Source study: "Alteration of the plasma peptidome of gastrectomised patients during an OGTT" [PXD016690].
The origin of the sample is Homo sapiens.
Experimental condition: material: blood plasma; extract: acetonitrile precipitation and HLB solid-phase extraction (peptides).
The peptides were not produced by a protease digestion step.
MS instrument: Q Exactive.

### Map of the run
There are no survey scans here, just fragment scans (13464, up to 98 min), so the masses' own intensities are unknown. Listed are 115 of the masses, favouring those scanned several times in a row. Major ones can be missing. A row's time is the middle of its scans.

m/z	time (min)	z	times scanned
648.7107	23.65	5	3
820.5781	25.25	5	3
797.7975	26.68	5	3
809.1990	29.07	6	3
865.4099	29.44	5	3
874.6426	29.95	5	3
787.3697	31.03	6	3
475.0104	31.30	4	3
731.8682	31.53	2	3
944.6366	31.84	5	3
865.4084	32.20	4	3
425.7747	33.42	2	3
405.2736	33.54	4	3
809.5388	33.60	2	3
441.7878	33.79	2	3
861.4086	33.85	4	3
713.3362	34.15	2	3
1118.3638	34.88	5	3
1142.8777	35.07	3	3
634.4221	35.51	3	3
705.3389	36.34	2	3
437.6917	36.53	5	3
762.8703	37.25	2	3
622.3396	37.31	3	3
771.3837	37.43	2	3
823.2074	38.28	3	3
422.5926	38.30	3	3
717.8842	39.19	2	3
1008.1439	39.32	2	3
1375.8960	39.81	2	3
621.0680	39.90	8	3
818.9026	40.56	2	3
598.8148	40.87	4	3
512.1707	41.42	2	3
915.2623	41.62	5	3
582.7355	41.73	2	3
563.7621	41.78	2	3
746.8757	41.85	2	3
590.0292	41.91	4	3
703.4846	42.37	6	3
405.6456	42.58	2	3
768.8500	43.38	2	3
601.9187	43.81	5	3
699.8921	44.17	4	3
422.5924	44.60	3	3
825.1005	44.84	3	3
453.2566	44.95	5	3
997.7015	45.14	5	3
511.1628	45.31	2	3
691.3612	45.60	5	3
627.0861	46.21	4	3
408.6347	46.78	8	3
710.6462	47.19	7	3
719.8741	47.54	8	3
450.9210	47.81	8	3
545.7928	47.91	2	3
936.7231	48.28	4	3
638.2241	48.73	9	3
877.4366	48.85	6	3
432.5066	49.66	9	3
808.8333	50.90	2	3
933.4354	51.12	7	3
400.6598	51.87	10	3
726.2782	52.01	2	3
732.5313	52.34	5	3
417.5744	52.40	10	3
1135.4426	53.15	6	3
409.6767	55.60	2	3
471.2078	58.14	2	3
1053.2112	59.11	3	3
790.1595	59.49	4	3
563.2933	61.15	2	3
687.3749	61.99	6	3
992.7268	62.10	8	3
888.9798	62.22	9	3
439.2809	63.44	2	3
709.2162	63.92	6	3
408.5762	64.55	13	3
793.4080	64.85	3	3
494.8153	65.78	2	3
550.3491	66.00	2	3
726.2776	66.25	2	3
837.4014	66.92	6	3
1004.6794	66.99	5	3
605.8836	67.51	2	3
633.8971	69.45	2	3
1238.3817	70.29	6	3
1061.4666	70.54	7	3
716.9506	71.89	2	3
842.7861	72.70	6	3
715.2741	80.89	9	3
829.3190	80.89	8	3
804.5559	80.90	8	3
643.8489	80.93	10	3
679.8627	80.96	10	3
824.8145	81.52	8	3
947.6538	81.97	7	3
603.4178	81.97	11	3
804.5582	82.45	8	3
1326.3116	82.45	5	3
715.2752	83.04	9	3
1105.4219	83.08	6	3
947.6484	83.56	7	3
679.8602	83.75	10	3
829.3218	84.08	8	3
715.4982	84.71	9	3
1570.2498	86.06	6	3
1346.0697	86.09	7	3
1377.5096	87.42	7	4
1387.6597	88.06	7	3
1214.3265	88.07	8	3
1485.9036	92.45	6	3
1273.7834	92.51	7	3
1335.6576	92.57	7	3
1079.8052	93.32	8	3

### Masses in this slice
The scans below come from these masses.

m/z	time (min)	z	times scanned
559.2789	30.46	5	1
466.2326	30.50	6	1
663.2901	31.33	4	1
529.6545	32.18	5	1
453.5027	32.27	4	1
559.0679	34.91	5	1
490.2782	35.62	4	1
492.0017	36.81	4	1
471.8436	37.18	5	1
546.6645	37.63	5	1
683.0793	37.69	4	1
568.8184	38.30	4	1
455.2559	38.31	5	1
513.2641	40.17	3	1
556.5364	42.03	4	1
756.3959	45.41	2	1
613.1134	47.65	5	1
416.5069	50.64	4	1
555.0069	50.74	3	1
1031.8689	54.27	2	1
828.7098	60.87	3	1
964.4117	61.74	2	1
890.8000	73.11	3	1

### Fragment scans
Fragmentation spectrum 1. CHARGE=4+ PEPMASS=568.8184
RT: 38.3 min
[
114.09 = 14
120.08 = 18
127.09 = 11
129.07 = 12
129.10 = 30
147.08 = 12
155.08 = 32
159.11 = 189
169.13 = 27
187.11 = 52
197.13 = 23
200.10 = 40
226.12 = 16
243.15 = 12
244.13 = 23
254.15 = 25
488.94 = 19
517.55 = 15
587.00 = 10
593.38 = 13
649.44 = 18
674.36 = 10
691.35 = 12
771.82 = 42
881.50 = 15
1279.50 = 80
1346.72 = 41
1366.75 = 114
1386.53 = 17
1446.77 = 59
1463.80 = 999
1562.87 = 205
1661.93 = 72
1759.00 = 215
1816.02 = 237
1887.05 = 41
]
Peaks accounted for: 1463.80: y12, 1816.02: y16, 1759.00: y15, 1562.87: y13, 159.11: a2, 1366.75: y11, 1661.93: y14, 1446.77: y12-NH3, 187.11: b2, 1887.05: y17, 200.10: int. GAA, 155.08: int. GP, 254.15: int. GPV, 244.13: b3, 197.13: y3²⁺, 120.08: imm(F), 226.12: b3-H2O, 129.07: int. GA, 127.09: int. GP-CO, 587.00: y15³⁺
Sequences that fit: {"SVGAAAGPVVPPC[+57.0215]PGRIRHFKV": "90%"}

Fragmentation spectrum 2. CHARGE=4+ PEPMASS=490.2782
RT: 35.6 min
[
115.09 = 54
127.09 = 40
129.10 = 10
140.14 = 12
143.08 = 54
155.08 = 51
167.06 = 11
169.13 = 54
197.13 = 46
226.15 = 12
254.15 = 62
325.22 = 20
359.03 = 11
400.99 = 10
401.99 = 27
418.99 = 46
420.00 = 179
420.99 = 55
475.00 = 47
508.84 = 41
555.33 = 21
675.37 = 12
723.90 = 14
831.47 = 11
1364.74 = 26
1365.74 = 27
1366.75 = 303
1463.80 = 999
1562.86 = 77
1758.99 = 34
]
Compared with scan 1, this peptide measures about 314.16 Da lighter. Recurring here: scan 1's y3²⁺, y11, y12, y13 and y15.
Peaks accounted for: 1463.80: y12, 1366.75: y11, 1562.86: y13, 254.15: int. GPV, 143.08: b2, 115.09: a2, 155.08: int. GP, 197.13: y3²⁺, 127.09: int. GP-CO, 1758.99: y15, 555.33: y9²⁺, 723.90: y12-NH3²⁺, 675.37: y11-NH3²⁺, 831.47: y14²⁺
Sequences that fit: {"AAGPVVPPC[+57.0215]PGRIRHFKV": "90%"}

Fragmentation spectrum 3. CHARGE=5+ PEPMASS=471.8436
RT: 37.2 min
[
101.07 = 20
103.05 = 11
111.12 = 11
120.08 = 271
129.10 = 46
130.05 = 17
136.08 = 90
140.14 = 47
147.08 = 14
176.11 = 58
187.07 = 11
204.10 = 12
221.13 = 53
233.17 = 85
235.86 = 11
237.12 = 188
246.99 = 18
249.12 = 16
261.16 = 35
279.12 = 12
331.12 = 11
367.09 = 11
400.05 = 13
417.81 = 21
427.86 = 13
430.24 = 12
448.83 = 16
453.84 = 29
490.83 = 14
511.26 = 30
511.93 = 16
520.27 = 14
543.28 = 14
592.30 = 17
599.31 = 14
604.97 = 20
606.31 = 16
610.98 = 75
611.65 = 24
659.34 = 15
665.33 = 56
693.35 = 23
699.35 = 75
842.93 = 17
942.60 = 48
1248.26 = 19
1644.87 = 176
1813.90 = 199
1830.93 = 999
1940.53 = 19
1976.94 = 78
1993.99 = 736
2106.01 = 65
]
Peaks accounted for: 1830.93: y15, 1993.99: y16, 120.08: imm(F), 1813.90: y15-NH3, 1644.87: y13, 136.08: imm(Y), 233.17: a2, 1976.94: y16-NH3, 610.98: y15³⁺, 665.33: y16³⁺, 221.13: int. FT-CO, 261.16: b2, 511.26: y12³⁺, 693.35: y11-H2O²⁺, 101.07: imm(Q), 130.05: y1-NH3, 249.12: int. FT, 147.08: y1, 430.24: y7²⁺, 204.10: y2, 187.07: y2-NH3
Sequences that fit: {"IFTYGELQRMQEKERNKGQ": "90%"}

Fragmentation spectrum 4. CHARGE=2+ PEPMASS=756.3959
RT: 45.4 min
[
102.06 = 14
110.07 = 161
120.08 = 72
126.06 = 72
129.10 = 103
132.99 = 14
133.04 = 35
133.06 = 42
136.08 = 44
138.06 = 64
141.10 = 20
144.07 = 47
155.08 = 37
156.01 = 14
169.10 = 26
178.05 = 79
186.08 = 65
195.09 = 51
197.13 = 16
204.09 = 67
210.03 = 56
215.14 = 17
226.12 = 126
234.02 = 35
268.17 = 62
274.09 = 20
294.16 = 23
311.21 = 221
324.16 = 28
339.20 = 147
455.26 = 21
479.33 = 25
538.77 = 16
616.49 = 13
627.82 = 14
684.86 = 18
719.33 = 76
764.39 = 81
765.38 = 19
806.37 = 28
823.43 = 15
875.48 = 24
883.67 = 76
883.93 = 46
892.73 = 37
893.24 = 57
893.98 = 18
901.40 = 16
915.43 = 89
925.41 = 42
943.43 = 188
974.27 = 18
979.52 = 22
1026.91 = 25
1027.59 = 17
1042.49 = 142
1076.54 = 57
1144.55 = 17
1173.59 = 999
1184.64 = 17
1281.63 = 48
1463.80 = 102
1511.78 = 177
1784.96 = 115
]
Peaks accounted for: 1173.59: y12, 311.21: a4, 1511.78: parent, 110.07: imm(H), 339.20: b4, 226.12: b3, 764.39: y7, 268.17: int. PGL, 1076.54: y11, 1281.63: b14, 169.10: b2, 455.26: y4, 141.10: a2, 1144.55: b13, 538.77: y11²⁺
Sequences that fit: {"APGLPPAGSPPDSHVL": "99%"}

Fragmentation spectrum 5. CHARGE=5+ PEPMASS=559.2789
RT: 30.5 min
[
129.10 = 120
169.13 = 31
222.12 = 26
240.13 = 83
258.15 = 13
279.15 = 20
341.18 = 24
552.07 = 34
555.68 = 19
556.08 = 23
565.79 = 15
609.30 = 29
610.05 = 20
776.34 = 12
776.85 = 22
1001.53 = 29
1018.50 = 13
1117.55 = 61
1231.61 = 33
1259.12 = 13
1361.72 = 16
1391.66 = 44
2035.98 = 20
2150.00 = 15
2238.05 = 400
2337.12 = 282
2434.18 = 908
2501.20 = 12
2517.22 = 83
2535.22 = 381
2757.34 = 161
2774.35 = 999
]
Peaks accounted for: 2434.18: y20, 2238.05: y18, 2535.22: y21, 2337.12: y19, 2517.22: b21, 240.13: b2-H2O, 1391.66: y11, 1231.61: y10, 1001.53: y8, 341.18: b3-H2O, 776.85: y12²⁺ M+1, 2035.98: y16, 555.68: parent-H2O⁵⁺, 565.79: y9²⁺, 1018.50: y16²⁺, 258.15: b2, 1259.12: b21²⁺, 776.34: y12²⁺
Sequences that fit: {"EKTPVSDRVTKC[+57.0215]C[+57.0215]TESLVNRRPC[+57.0215]": "99%"}

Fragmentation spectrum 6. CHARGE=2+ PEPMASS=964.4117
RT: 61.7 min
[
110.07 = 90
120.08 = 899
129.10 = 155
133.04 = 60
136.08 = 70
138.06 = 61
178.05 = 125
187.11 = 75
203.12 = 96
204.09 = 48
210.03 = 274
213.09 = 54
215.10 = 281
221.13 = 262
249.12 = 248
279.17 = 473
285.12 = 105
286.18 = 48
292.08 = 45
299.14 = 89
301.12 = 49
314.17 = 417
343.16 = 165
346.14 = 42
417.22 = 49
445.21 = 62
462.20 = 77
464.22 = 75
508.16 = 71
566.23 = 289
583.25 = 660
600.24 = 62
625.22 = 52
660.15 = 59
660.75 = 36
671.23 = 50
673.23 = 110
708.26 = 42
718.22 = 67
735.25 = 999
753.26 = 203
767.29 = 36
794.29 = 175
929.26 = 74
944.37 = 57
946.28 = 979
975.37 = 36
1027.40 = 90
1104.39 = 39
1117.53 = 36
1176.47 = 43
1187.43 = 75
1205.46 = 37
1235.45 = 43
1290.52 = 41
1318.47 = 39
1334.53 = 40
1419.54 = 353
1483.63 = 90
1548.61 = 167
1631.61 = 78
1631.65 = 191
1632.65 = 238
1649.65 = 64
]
Peaks accounted for: 120.08: imm(F), 279.17: y2, 314.17: b3, 215.10: b2, 1632.65: b14-H2O M+1, 1631.65: b14-H2O, 1548.61: b13, 110.07: imm(H), 1483.63: y12, 187.11: a2, 1649.65: b14, 445.21: b4, 133.04: imm(C(cam)), 417.22: a4, 286.18: a3, 1176.47: b10, 346.14: int. DVM, 1290.52: b11
Sequences that fit: {"VDVMC[+57.0215]TAFHDNEETFL": "90%"}

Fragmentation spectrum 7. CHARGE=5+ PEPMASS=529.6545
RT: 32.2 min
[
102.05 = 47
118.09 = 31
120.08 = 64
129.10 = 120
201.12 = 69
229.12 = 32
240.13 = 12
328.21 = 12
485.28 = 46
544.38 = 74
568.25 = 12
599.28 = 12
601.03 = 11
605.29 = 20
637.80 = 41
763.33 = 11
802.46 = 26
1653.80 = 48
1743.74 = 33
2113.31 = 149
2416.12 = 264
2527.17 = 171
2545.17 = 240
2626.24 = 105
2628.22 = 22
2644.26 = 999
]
Peaks accounted for: 2416.12: y20, 2545.17: y21, 2527.17: b21, 544.38: y5, 201.12: a2, 120.08: imm(F), 1653.80: y14, 102.05: imm(E), 229.12: b2, 118.09: y1, 802.46: y7, 328.21: y6-H2O²⁺
Sequences that fit: {"VEKC[+57.0215]C[+57.0215]KADDKETC[+57.0215]FAEEGKKLV": "90%"}

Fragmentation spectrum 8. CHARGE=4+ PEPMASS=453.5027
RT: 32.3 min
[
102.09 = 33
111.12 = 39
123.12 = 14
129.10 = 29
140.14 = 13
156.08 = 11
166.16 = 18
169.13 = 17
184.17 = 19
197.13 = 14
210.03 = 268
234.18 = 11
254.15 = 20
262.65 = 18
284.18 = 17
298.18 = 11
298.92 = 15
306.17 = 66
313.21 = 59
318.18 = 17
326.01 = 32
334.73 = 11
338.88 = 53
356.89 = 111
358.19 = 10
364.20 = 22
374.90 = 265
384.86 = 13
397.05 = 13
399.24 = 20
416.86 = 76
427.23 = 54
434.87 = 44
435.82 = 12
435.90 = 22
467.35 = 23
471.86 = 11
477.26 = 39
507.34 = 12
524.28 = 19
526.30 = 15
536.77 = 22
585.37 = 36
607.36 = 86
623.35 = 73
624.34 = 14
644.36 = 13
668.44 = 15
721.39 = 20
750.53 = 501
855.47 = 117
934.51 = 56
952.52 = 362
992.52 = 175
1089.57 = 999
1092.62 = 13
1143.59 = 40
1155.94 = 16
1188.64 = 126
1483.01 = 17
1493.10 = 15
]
Peaks accounted for: 1089.57: y9, 992.52: y8, 1188.64: y10, 623.35: b8, 427.23: b6, 129.10: a2, 536.77: y9-NH3²⁺, 254.15: int. GPV, 721.39: y13²⁺, 524.28: b7, 644.36: y11²⁺, 156.08: y1
Sequences that fit: {"VGAAAGPVVPPC[+57.0215]PGRIRH": "90%"}

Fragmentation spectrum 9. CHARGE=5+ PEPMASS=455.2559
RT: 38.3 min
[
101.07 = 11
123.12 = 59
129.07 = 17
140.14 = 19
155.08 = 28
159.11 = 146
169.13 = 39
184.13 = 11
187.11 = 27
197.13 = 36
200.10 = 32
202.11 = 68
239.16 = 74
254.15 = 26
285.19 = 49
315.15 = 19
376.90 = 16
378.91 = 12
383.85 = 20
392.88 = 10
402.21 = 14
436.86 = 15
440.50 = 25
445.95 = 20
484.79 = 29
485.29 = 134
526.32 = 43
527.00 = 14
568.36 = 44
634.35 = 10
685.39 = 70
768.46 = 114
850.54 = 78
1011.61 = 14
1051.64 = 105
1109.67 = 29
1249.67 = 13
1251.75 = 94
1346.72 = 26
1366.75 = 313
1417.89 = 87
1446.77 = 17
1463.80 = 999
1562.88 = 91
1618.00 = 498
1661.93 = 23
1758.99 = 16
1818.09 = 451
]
Same neutral mass as scan 1, in a different charge state and at about the same time. Shared peaks include that scan's b2, y3²⁺, y11, y12, y13, y14 and y15.
Peaks accounted for: 1463.80: y12, 1366.75: y11, 159.11: a2, 1562.88: y13, 197.13: y3²⁺, 200.10: int. GAA, 1109.67: y9, 155.08: int. GP, 187.11: b2, 254.15: int. GPV, 1661.93: y14, 1446.77: y12-NH3, 129.07: int. GA, 1758.99: y15, 101.07: int. GA-CO
Sequences that fit: {"SVGAAAGPVVPPC[+57.0215]PGRIRHFKV": "90%"}

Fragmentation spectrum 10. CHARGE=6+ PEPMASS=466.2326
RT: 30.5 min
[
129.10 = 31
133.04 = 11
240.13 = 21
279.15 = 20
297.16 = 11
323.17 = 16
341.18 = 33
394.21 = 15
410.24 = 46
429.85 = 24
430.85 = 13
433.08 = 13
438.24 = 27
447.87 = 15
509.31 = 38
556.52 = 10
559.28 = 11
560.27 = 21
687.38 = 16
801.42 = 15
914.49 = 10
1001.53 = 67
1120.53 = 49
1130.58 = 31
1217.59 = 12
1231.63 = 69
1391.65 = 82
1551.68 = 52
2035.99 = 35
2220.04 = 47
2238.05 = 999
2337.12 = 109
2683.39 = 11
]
The same neutral mass as scan 5, at another charge and at about the same time. Recurring here: that scan's y8, y10, y11, y16, y18 and y19.
Peaks accounted for: 2238.05: y18, 2337.12: y19, 1391.65: y11, 1231.63: y10, 1001.53: y8, 1551.68: y12, 2220.04: y18-H2O, 2035.99: y16, 341.18: b3-H2O, 1130.58: y9, 438.24: b4-H2O, 240.13: b2-H2O, 801.42: y6, 1217.59: y20²⁺, 133.04: imm(C(cam))
Sequences that fit: {"EKTPVSDRVTKC[+57.0215]C[+57.0215]TESLVNRRPC[+57.0215]": "99%"}

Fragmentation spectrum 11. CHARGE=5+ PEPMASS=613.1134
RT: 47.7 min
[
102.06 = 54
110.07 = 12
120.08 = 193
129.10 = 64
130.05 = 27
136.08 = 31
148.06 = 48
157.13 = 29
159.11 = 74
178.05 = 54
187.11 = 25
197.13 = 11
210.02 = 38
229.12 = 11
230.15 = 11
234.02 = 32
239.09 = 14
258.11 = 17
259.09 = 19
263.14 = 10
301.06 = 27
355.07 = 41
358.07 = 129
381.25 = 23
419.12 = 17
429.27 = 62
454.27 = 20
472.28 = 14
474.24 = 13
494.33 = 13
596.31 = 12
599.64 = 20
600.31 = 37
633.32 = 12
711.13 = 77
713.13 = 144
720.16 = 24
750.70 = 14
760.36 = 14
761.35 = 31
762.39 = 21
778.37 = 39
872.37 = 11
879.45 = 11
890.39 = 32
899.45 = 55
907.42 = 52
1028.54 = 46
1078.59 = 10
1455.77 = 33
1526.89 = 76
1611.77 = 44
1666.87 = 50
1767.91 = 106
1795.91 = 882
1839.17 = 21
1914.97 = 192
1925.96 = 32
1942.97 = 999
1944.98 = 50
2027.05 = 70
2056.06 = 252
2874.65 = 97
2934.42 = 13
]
Peaks accounted for: 1942.97: b15, 1795.91: b14, 2056.06: b16, 120.08: imm(F), 1767.91: a14, 102.06: imm(E), 907.42: y7, 1666.87: b13, 148.06: y1, 1028.54: b16²⁺, 778.37: y6, 1455.77: b11, 890.39: y7-NH3, 1925.96: b15-NH3, 761.35: y6-NH3, 157.13: a2, 130.05: y1-H2O, 259.09: y2-NH3, 419.12: y3-NH3, 258.11: y2-H2O, 472.28: int. ETKI, 760.36: y6-H2O, 110.07: imm(H), 230.15: int. TK, 229.12: int. ID
Sequences that fit: {"AIDKC[+57.0215]WKIRHFPNEFIVETKIC[+57.0215]QE": "90%"}

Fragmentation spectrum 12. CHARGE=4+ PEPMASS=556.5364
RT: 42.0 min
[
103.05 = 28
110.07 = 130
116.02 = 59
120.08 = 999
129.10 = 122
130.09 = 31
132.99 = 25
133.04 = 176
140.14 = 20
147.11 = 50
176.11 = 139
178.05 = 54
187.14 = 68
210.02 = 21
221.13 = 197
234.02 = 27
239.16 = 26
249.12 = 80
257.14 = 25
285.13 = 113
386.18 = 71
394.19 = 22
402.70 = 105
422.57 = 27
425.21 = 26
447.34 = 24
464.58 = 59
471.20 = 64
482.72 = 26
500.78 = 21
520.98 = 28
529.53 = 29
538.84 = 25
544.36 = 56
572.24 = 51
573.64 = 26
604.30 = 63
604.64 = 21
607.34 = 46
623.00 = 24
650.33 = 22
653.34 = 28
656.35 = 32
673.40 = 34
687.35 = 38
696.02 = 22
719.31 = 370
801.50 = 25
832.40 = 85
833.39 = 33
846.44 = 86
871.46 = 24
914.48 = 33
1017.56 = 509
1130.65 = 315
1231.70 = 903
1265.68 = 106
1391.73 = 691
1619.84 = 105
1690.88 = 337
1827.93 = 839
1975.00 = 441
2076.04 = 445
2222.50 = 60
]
Peaks accounted for: 120.08: imm(F), 1231.70: y10, 1827.93: y15, 1391.73: y11, 1017.56: y8, 2076.04: y17, 1975.00: y16, 719.31: b6, 1690.88: y14, 1130.65: y9, 221.13: a2, 133.04: imm(C(cam)), 110.07: imm(H), 129.10: y1-H2O, 285.13: int. FH, 1619.84: y13, 832.40: b7, 249.12: b2, 386.18: int. TFH, 471.20: int. FHAD, 464.58: y11³⁺, 544.36: y4, 147.11: y1, 607.34: y10-H2O²⁺, 687.35: y11-H2O²⁺, 673.40: y5, 914.48: y15²⁺, 130.09: y1-NH3, 257.14: int. FH-CO, 801.50: y6, 500.78: y8-NH3²⁺
Sequences that fit: {"FTFHADIC[+57.0215]TLSEKERQIK": "99%"}

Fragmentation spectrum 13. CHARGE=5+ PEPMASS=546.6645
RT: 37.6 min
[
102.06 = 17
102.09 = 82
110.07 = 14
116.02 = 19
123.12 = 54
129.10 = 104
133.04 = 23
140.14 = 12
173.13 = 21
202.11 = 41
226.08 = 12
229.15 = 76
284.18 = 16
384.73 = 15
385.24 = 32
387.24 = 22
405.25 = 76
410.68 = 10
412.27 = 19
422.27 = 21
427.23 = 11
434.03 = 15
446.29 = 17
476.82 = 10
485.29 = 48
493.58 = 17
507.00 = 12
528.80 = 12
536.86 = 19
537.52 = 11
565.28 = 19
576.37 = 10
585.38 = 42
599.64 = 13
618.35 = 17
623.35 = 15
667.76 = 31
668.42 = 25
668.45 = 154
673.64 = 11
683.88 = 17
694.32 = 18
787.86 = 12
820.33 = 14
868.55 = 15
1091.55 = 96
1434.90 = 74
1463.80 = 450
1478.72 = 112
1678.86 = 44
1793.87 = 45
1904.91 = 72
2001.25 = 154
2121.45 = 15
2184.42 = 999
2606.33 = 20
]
Peaks accounted for: 1478.72: y12, 229.15: y2, 405.25: b3, 1904.91: y16-NH3, 1793.87: y15, 1678.86: y14, 133.04: imm(C(cam)), 387.24: b3-H2O, 565.28: b4, 694.32: b5, 493.58: y12³⁺, 102.06: imm(E)
Sequences that fit: {"KYIC[+57.0215]ENQDSISSKLKEC[+57.0215]C[+57.0215]EKPL": "90%"}

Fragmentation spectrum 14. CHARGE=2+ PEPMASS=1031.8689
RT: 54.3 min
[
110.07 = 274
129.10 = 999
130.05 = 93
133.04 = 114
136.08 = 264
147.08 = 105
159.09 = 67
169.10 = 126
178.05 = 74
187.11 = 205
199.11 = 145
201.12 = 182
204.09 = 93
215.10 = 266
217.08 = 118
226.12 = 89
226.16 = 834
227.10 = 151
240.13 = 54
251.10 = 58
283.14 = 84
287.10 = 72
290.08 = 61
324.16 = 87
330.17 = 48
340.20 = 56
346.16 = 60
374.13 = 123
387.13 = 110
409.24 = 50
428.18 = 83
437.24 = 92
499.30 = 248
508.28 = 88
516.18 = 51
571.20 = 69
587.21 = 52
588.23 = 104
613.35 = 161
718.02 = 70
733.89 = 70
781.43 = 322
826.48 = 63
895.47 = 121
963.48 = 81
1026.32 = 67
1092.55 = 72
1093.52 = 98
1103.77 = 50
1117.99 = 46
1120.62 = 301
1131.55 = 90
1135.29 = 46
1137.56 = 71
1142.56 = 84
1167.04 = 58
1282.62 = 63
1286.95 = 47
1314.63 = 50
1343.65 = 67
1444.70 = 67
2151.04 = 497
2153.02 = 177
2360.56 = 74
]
Peaks accounted for: -
Sequences that fit: not identified

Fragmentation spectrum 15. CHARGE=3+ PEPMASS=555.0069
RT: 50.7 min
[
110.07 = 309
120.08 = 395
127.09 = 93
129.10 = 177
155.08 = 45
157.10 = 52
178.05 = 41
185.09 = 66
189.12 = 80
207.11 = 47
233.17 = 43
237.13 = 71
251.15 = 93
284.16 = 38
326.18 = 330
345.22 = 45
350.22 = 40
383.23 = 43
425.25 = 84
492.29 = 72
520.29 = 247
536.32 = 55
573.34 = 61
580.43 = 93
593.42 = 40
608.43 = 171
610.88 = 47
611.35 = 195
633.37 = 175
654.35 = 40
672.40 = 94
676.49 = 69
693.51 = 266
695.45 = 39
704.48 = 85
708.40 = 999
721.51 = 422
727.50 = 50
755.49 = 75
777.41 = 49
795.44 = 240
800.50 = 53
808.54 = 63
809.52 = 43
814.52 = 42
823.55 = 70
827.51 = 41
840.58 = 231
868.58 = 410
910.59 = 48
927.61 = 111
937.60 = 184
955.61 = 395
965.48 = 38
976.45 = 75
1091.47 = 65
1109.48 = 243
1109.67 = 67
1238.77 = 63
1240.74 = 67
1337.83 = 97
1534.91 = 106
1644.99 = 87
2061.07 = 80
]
Peaks accounted for: 708.40: y7, 721.51: b6, 868.58: b7, 120.08: imm(F), 955.61: b8, 326.18: y3, 110.07: imm(H), 693.51: a6, 520.29: int. PSVVH, 795.44: y8, 840.58: a7, 611.35: y6, 937.60: b8-H2O, 633.37: int. PSVVHL, 608.43: b5, 927.61: a8, 1534.91: y14, 1337.83: b12, 251.15: int. HL, 580.43: a5, 704.48: b6-NH3, 425.25: y4, 189.12: y2, 237.13: int. VH, 185.09: int. SP, 1238.77: b11, 157.10: int. SP-CO, 610.88: b11-H2O²⁺, 383.23: int. PSVV, 350.22: int. VHL, 593.42: int. PRLLL, 284.16: int. PSV
Sequences that fit: {"KPRLLLFSPSVVHLG": "99%"}

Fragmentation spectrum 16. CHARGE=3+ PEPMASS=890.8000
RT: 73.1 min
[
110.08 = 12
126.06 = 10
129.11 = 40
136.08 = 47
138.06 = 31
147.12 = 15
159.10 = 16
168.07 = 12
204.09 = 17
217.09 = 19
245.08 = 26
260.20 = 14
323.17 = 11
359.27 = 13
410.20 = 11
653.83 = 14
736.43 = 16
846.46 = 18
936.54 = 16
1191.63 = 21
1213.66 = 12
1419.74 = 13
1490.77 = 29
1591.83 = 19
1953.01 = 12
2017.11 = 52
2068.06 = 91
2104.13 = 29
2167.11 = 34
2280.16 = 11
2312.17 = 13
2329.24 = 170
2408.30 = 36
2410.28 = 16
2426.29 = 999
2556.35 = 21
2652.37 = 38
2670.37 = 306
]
Peaks accounted for: 2426.29: y21, 2670.37: parent, 2329.24: y20, 2017.11: y17, 2408.30: y21-H2O, 2104.13: y18, 936.54: y8, 736.43: y6, 359.27: y3, 1213.66: y21²⁺, 410.20: int. PPQS, 323.17: int. PPQ
Sequences that fit: {"DEPPQSPWDRVKDLATVYVDVLK": "90%"}

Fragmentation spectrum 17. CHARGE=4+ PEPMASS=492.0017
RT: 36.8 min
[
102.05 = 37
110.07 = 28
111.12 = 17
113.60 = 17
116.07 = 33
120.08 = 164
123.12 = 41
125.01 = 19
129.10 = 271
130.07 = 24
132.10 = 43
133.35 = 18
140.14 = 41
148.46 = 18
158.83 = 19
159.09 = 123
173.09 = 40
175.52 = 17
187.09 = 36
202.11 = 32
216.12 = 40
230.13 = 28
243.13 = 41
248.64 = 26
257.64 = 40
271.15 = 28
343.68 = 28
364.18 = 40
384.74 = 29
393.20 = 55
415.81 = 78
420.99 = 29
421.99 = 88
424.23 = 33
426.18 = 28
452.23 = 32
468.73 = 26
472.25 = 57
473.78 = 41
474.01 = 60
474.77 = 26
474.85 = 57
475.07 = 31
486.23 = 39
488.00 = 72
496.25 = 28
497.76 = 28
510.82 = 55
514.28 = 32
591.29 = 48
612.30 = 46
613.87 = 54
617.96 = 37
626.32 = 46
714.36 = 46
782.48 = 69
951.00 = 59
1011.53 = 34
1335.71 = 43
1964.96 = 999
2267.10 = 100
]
Peaks accounted for: 120.08: imm(F), 159.09: imm(W), 393.20: b7²⁺, 714.36: b6, 626.32: y10²⁺, 132.10: y1, 243.13: y2-H2O, 257.64: b4²⁺, 486.23: b8²⁺, 102.05: imm(E), 424.23: y7²⁺, 514.28: b4, 497.76: y8²⁺, 271.15: b2, 230.13: y4-NH3²⁺, 248.64: b4-H2O²⁺
Sequences that fit: {"NRKDAEAWFNEKSKEL": "90%"}

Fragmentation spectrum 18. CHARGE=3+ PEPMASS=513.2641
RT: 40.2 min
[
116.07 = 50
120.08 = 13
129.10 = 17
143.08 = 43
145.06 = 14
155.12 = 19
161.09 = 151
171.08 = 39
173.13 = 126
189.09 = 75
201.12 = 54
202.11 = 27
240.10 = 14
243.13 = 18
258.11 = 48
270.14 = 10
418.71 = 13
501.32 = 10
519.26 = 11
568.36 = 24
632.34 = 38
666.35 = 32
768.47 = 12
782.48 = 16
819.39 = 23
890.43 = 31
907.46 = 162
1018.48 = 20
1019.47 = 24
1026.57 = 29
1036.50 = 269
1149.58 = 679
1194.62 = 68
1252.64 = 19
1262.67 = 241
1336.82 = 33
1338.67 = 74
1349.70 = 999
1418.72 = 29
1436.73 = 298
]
Peaks accounted for: 1349.70: y11, 1149.58: y9, 1436.73: y12, 1036.50: y8, 1262.67: y10, 907.46: y7, 161.09: a2, 173.13: int. SL-CO, 189.09: b2, 201.12: int. SL, 116.07: y1, 258.11: b3-H2O, 171.08: b2-H2O, 666.35: y11-H2O²⁺, 890.43: y7-NH3, 1418.72: y12-H2O, 1019.47: y8-NH3, 819.39: y6-NH3, 1018.48: y8-H2O, 243.13: int. LE, 120.08: imm(F), 418.71: y6²⁺
Sequences that fit: {"TSSLLEAC[+57.0215]TFRRP": "99%"}

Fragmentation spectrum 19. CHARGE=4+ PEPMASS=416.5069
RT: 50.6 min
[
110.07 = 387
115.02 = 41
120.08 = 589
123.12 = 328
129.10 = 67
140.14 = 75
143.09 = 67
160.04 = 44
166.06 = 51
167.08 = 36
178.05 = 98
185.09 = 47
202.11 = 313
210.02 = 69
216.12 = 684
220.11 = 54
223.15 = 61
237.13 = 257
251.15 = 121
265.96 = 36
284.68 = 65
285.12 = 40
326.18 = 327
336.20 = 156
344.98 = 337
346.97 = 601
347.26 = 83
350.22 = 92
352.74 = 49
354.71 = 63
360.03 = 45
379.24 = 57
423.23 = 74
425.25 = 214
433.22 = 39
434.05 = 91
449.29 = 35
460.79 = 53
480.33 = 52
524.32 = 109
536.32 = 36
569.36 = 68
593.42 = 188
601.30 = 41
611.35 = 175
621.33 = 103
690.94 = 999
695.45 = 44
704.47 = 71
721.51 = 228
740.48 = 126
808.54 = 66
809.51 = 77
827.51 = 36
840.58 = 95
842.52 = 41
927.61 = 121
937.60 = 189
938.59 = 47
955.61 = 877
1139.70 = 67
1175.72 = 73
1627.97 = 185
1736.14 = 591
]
Same neutral mass as scan 15, at another charge and at about the same time. The peaks in common include that scan's b6, b8, y3, y4 and y6.
Peaks accounted for: 955.61: b8, 120.08: imm(F), 110.07: imm(H), 326.18: y3, 721.51: b6, 425.25: y4, 937.60: b8-H2O, 593.42: int. PRLLL, 611.35: y6, 336.20: int. VVH, 740.48: int. PRLLLF, 927.61: a8, 524.32: y5, 350.22: int. VHL, 423.23: int. SVVH, 704.47: b6-NH3, 1139.70: b10, 354.71: y7²⁺, 480.33: int. PRLL, 352.74: b6-NH3²⁺, 938.59: b8-NH3, 449.29: int. VVHL
Sequences that fit: {"KPRLLLFSPSVVHLG": "90%"}

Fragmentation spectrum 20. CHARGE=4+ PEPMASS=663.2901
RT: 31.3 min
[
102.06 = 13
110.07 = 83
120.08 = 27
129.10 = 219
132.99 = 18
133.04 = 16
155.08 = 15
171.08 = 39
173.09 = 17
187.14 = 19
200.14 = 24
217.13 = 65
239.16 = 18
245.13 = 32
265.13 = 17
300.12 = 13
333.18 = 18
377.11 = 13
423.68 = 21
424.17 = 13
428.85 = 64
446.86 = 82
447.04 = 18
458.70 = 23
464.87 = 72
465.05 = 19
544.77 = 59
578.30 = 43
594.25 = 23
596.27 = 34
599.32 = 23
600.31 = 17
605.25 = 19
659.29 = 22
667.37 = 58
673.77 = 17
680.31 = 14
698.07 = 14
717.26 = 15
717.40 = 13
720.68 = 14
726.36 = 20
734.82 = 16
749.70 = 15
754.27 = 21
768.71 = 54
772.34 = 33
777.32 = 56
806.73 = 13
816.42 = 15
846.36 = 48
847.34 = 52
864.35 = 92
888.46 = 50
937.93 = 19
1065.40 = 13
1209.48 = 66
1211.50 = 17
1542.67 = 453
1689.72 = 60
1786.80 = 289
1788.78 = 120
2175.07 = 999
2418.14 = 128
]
Peaks accounted for: 1542.67: y14, 1786.80: y16, 864.35: b8, 110.07: imm(H), 1209.48: y11, 1689.72: y15, 777.32: b7, 847.34: b8-NH3, 846.36: b8-H2O, 578.30: int. PFPVH, 596.27: y16³⁺, 120.08: imm(F), 200.14: b2, 594.25: y5, 423.68: b8-H2O²⁺, 754.27: y6, 605.25: y11²⁺, 333.18: y3, 673.77: y12²⁺, 133.04: imm(C(cam)), 424.17: b8-NH3²⁺, 102.06: imm(E), 377.11: int. SC[+57.0215]E
Sequences that fit: {"AKSC[+57.0215]ESNSPFPVHPGTAEC[+57.0215]C[+57.0215]TKEG": "90%"}

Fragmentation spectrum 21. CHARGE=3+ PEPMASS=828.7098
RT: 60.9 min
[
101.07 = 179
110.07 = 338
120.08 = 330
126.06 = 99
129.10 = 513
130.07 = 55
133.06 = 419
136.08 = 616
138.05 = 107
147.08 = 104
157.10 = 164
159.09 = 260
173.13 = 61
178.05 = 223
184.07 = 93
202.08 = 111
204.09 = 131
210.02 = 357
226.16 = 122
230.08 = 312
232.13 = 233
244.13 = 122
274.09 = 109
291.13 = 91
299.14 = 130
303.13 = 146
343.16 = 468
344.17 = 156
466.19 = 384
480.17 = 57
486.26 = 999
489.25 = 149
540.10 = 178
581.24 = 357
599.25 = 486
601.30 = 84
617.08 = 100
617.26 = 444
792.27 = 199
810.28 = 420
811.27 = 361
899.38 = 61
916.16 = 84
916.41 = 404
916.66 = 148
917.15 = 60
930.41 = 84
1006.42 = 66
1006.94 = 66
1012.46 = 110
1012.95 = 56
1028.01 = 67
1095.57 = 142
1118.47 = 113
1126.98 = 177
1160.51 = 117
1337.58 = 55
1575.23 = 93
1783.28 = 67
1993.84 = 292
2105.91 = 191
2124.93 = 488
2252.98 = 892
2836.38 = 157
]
Peaks accounted for: 486.26: int. LEDK, 2252.98: b18, 136.08: imm(Y), 2124.93: b17, 343.16: b3, 133.06: y2, 916.41: b8, 110.07: imm(H), 120.08: imm(F), 230.08: b2, 1993.84: b16-H2O, 159.09: imm(W), 232.13: y3, 101.07: imm(Q), 1126.98: b18²⁺, 1160.51: b10, 1118.47: b18-NH3²⁺, 202.08: a2, 1006.42: b16²⁺, 899.38: b8-NH3
Sequences that fit: {"NDLEDKNSPFYYDWHSLQVGG": "90%"}

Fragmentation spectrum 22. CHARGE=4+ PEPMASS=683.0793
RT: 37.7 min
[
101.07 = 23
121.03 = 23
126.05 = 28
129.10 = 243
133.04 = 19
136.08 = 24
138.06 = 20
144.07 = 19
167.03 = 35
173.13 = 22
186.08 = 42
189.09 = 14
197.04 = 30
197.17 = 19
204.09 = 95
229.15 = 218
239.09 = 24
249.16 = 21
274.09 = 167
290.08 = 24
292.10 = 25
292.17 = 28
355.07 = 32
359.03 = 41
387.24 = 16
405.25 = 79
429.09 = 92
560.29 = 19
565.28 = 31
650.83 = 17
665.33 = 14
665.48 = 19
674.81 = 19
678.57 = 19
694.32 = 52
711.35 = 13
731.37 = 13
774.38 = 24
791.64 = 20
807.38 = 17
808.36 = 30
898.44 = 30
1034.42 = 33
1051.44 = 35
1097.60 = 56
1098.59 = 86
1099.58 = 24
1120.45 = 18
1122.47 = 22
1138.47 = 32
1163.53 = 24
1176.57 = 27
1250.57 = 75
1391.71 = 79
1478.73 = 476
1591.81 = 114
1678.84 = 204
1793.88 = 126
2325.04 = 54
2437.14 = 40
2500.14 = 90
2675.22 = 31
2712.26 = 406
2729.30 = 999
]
The same neutral mass as scan 13, in a different charge state and at about the same time. Recurring here: that scan's b3, b4, b5, y2, y12, y14 and y15.
Peaks accounted for: 2729.30: parent, 1478.73: y12, 229.15: y2, 1678.84: y14, 1793.88: y15, 1591.81: y13, 1391.71: y11, 405.25: b3, 2325.04: y19, 694.32: b5, 1051.44: b8, 1034.42: b8-NH3, 1138.47: b9, 565.28: b4, 808.36: b6, 292.17: b2, 1176.57: y9, 136.08: imm(Y), 101.07: imm(Q), 678.57: parent-H2O⁴⁺, 133.04: imm(C(cam)), 560.29: y14³⁺, 387.24: b3-H2O
Sequences that fit: {"KYIC[+57.0215]ENQDSISSKLKEC[+57.0215]C[+57.0215]EKPL": "99%"}

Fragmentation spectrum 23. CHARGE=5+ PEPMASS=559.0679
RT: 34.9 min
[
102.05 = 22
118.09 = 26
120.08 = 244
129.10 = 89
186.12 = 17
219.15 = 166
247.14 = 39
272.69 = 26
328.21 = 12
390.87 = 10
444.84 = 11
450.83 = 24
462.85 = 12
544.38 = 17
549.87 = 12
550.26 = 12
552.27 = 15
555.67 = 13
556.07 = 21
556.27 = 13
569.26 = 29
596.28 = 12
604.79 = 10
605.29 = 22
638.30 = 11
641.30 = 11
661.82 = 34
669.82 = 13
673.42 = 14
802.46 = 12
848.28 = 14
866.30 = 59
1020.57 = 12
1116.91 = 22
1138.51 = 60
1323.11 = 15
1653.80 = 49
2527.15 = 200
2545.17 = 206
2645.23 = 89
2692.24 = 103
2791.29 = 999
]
Relative to scan 7, this peptide measures about 147.07 Da heavier. Shared peaks include that scan's y1, y5, y14 and y21.
Peaks accounted for: 120.08: imm(F), 2545.17: y21, 2527.15: y21-H2O, 219.15: a2, 1138.51: b9, 1653.80: y14, 247.14: b2, 118.09: y1, 272.69: y5²⁺, 102.05: imm(E), 544.38: y5, 673.42: y6, 555.67: parent-NH3⁵⁺, 328.21: y6-H2O²⁺, 1020.57: y9
Sequences that fit: {"FVEKC[+57.0215]C[+57.0215]KADDKETC[+57.0215]FAEEGKKLV": "90%"}

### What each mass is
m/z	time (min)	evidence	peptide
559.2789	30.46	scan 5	EKTPVSDRVTKC[+57.0215]C[+57.0215]TESLVNRRPC[+57.0215]
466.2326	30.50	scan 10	EKTPVSDRVTKC[+57.0215]C[+57.0215]TESLVNRRPC[+57.0215]
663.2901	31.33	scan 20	AKSC[+57.0215]ESNSPFPVHPGTAEC[+57.0215]C[+57.0215]TKEG
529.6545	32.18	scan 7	VEKC[+57.0215]C[+57.0215]KADDKETC[+57.0215]FAEEGKKLV
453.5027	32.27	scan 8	VGAAAGPVVPPC[+57.0215]PGRIRH
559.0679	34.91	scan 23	FVEKC[+57.0215]C[+57.0215]KADDKETC[+57.0215]FAEEGKKLV
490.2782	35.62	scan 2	AAGPVVPPC[+57.0215]PGRIRHFKV
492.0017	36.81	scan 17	NRKDAEAWFNEKSKEL
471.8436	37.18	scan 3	IFTYGELQRMQEKERNKGQ
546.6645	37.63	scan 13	KYIC[+57.0215]ENQDSISSKLKEC[+57.0215]C[+57.0215]EKPL
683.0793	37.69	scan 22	KYIC[+57.0215]ENQDSISSKLKEC[+57.0215]C[+57.0215]EKPL
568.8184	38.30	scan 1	SVGAAAGPVVPPC[+57.0215]PGRIRHFKV
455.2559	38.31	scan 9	SVGAAAGPVVPPC[+57.0215]PGRIRHFKV
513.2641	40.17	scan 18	TSSLLEAC[+57.0215]TFRRP
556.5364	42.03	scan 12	FTFHADIC[+57.0215]TLSEKERQIK
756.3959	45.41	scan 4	APGLPPAGSPPDSHVL
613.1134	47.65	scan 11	AIDKC[+57.0215]WKIRHFPNEFIVETKIC[+57.0215]QE
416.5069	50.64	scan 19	KPRLLLFSPSVVHLG
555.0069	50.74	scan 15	KPRLLLFSPSVVHLG
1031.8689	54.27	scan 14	unknown
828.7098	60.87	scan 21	NDLEDKNSPFYYDWHSLQVGG
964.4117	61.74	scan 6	VDVMC[+57.0215]TAFHDNEETFL
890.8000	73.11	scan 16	DEPPQSPWDRVKDLATVYVDVLK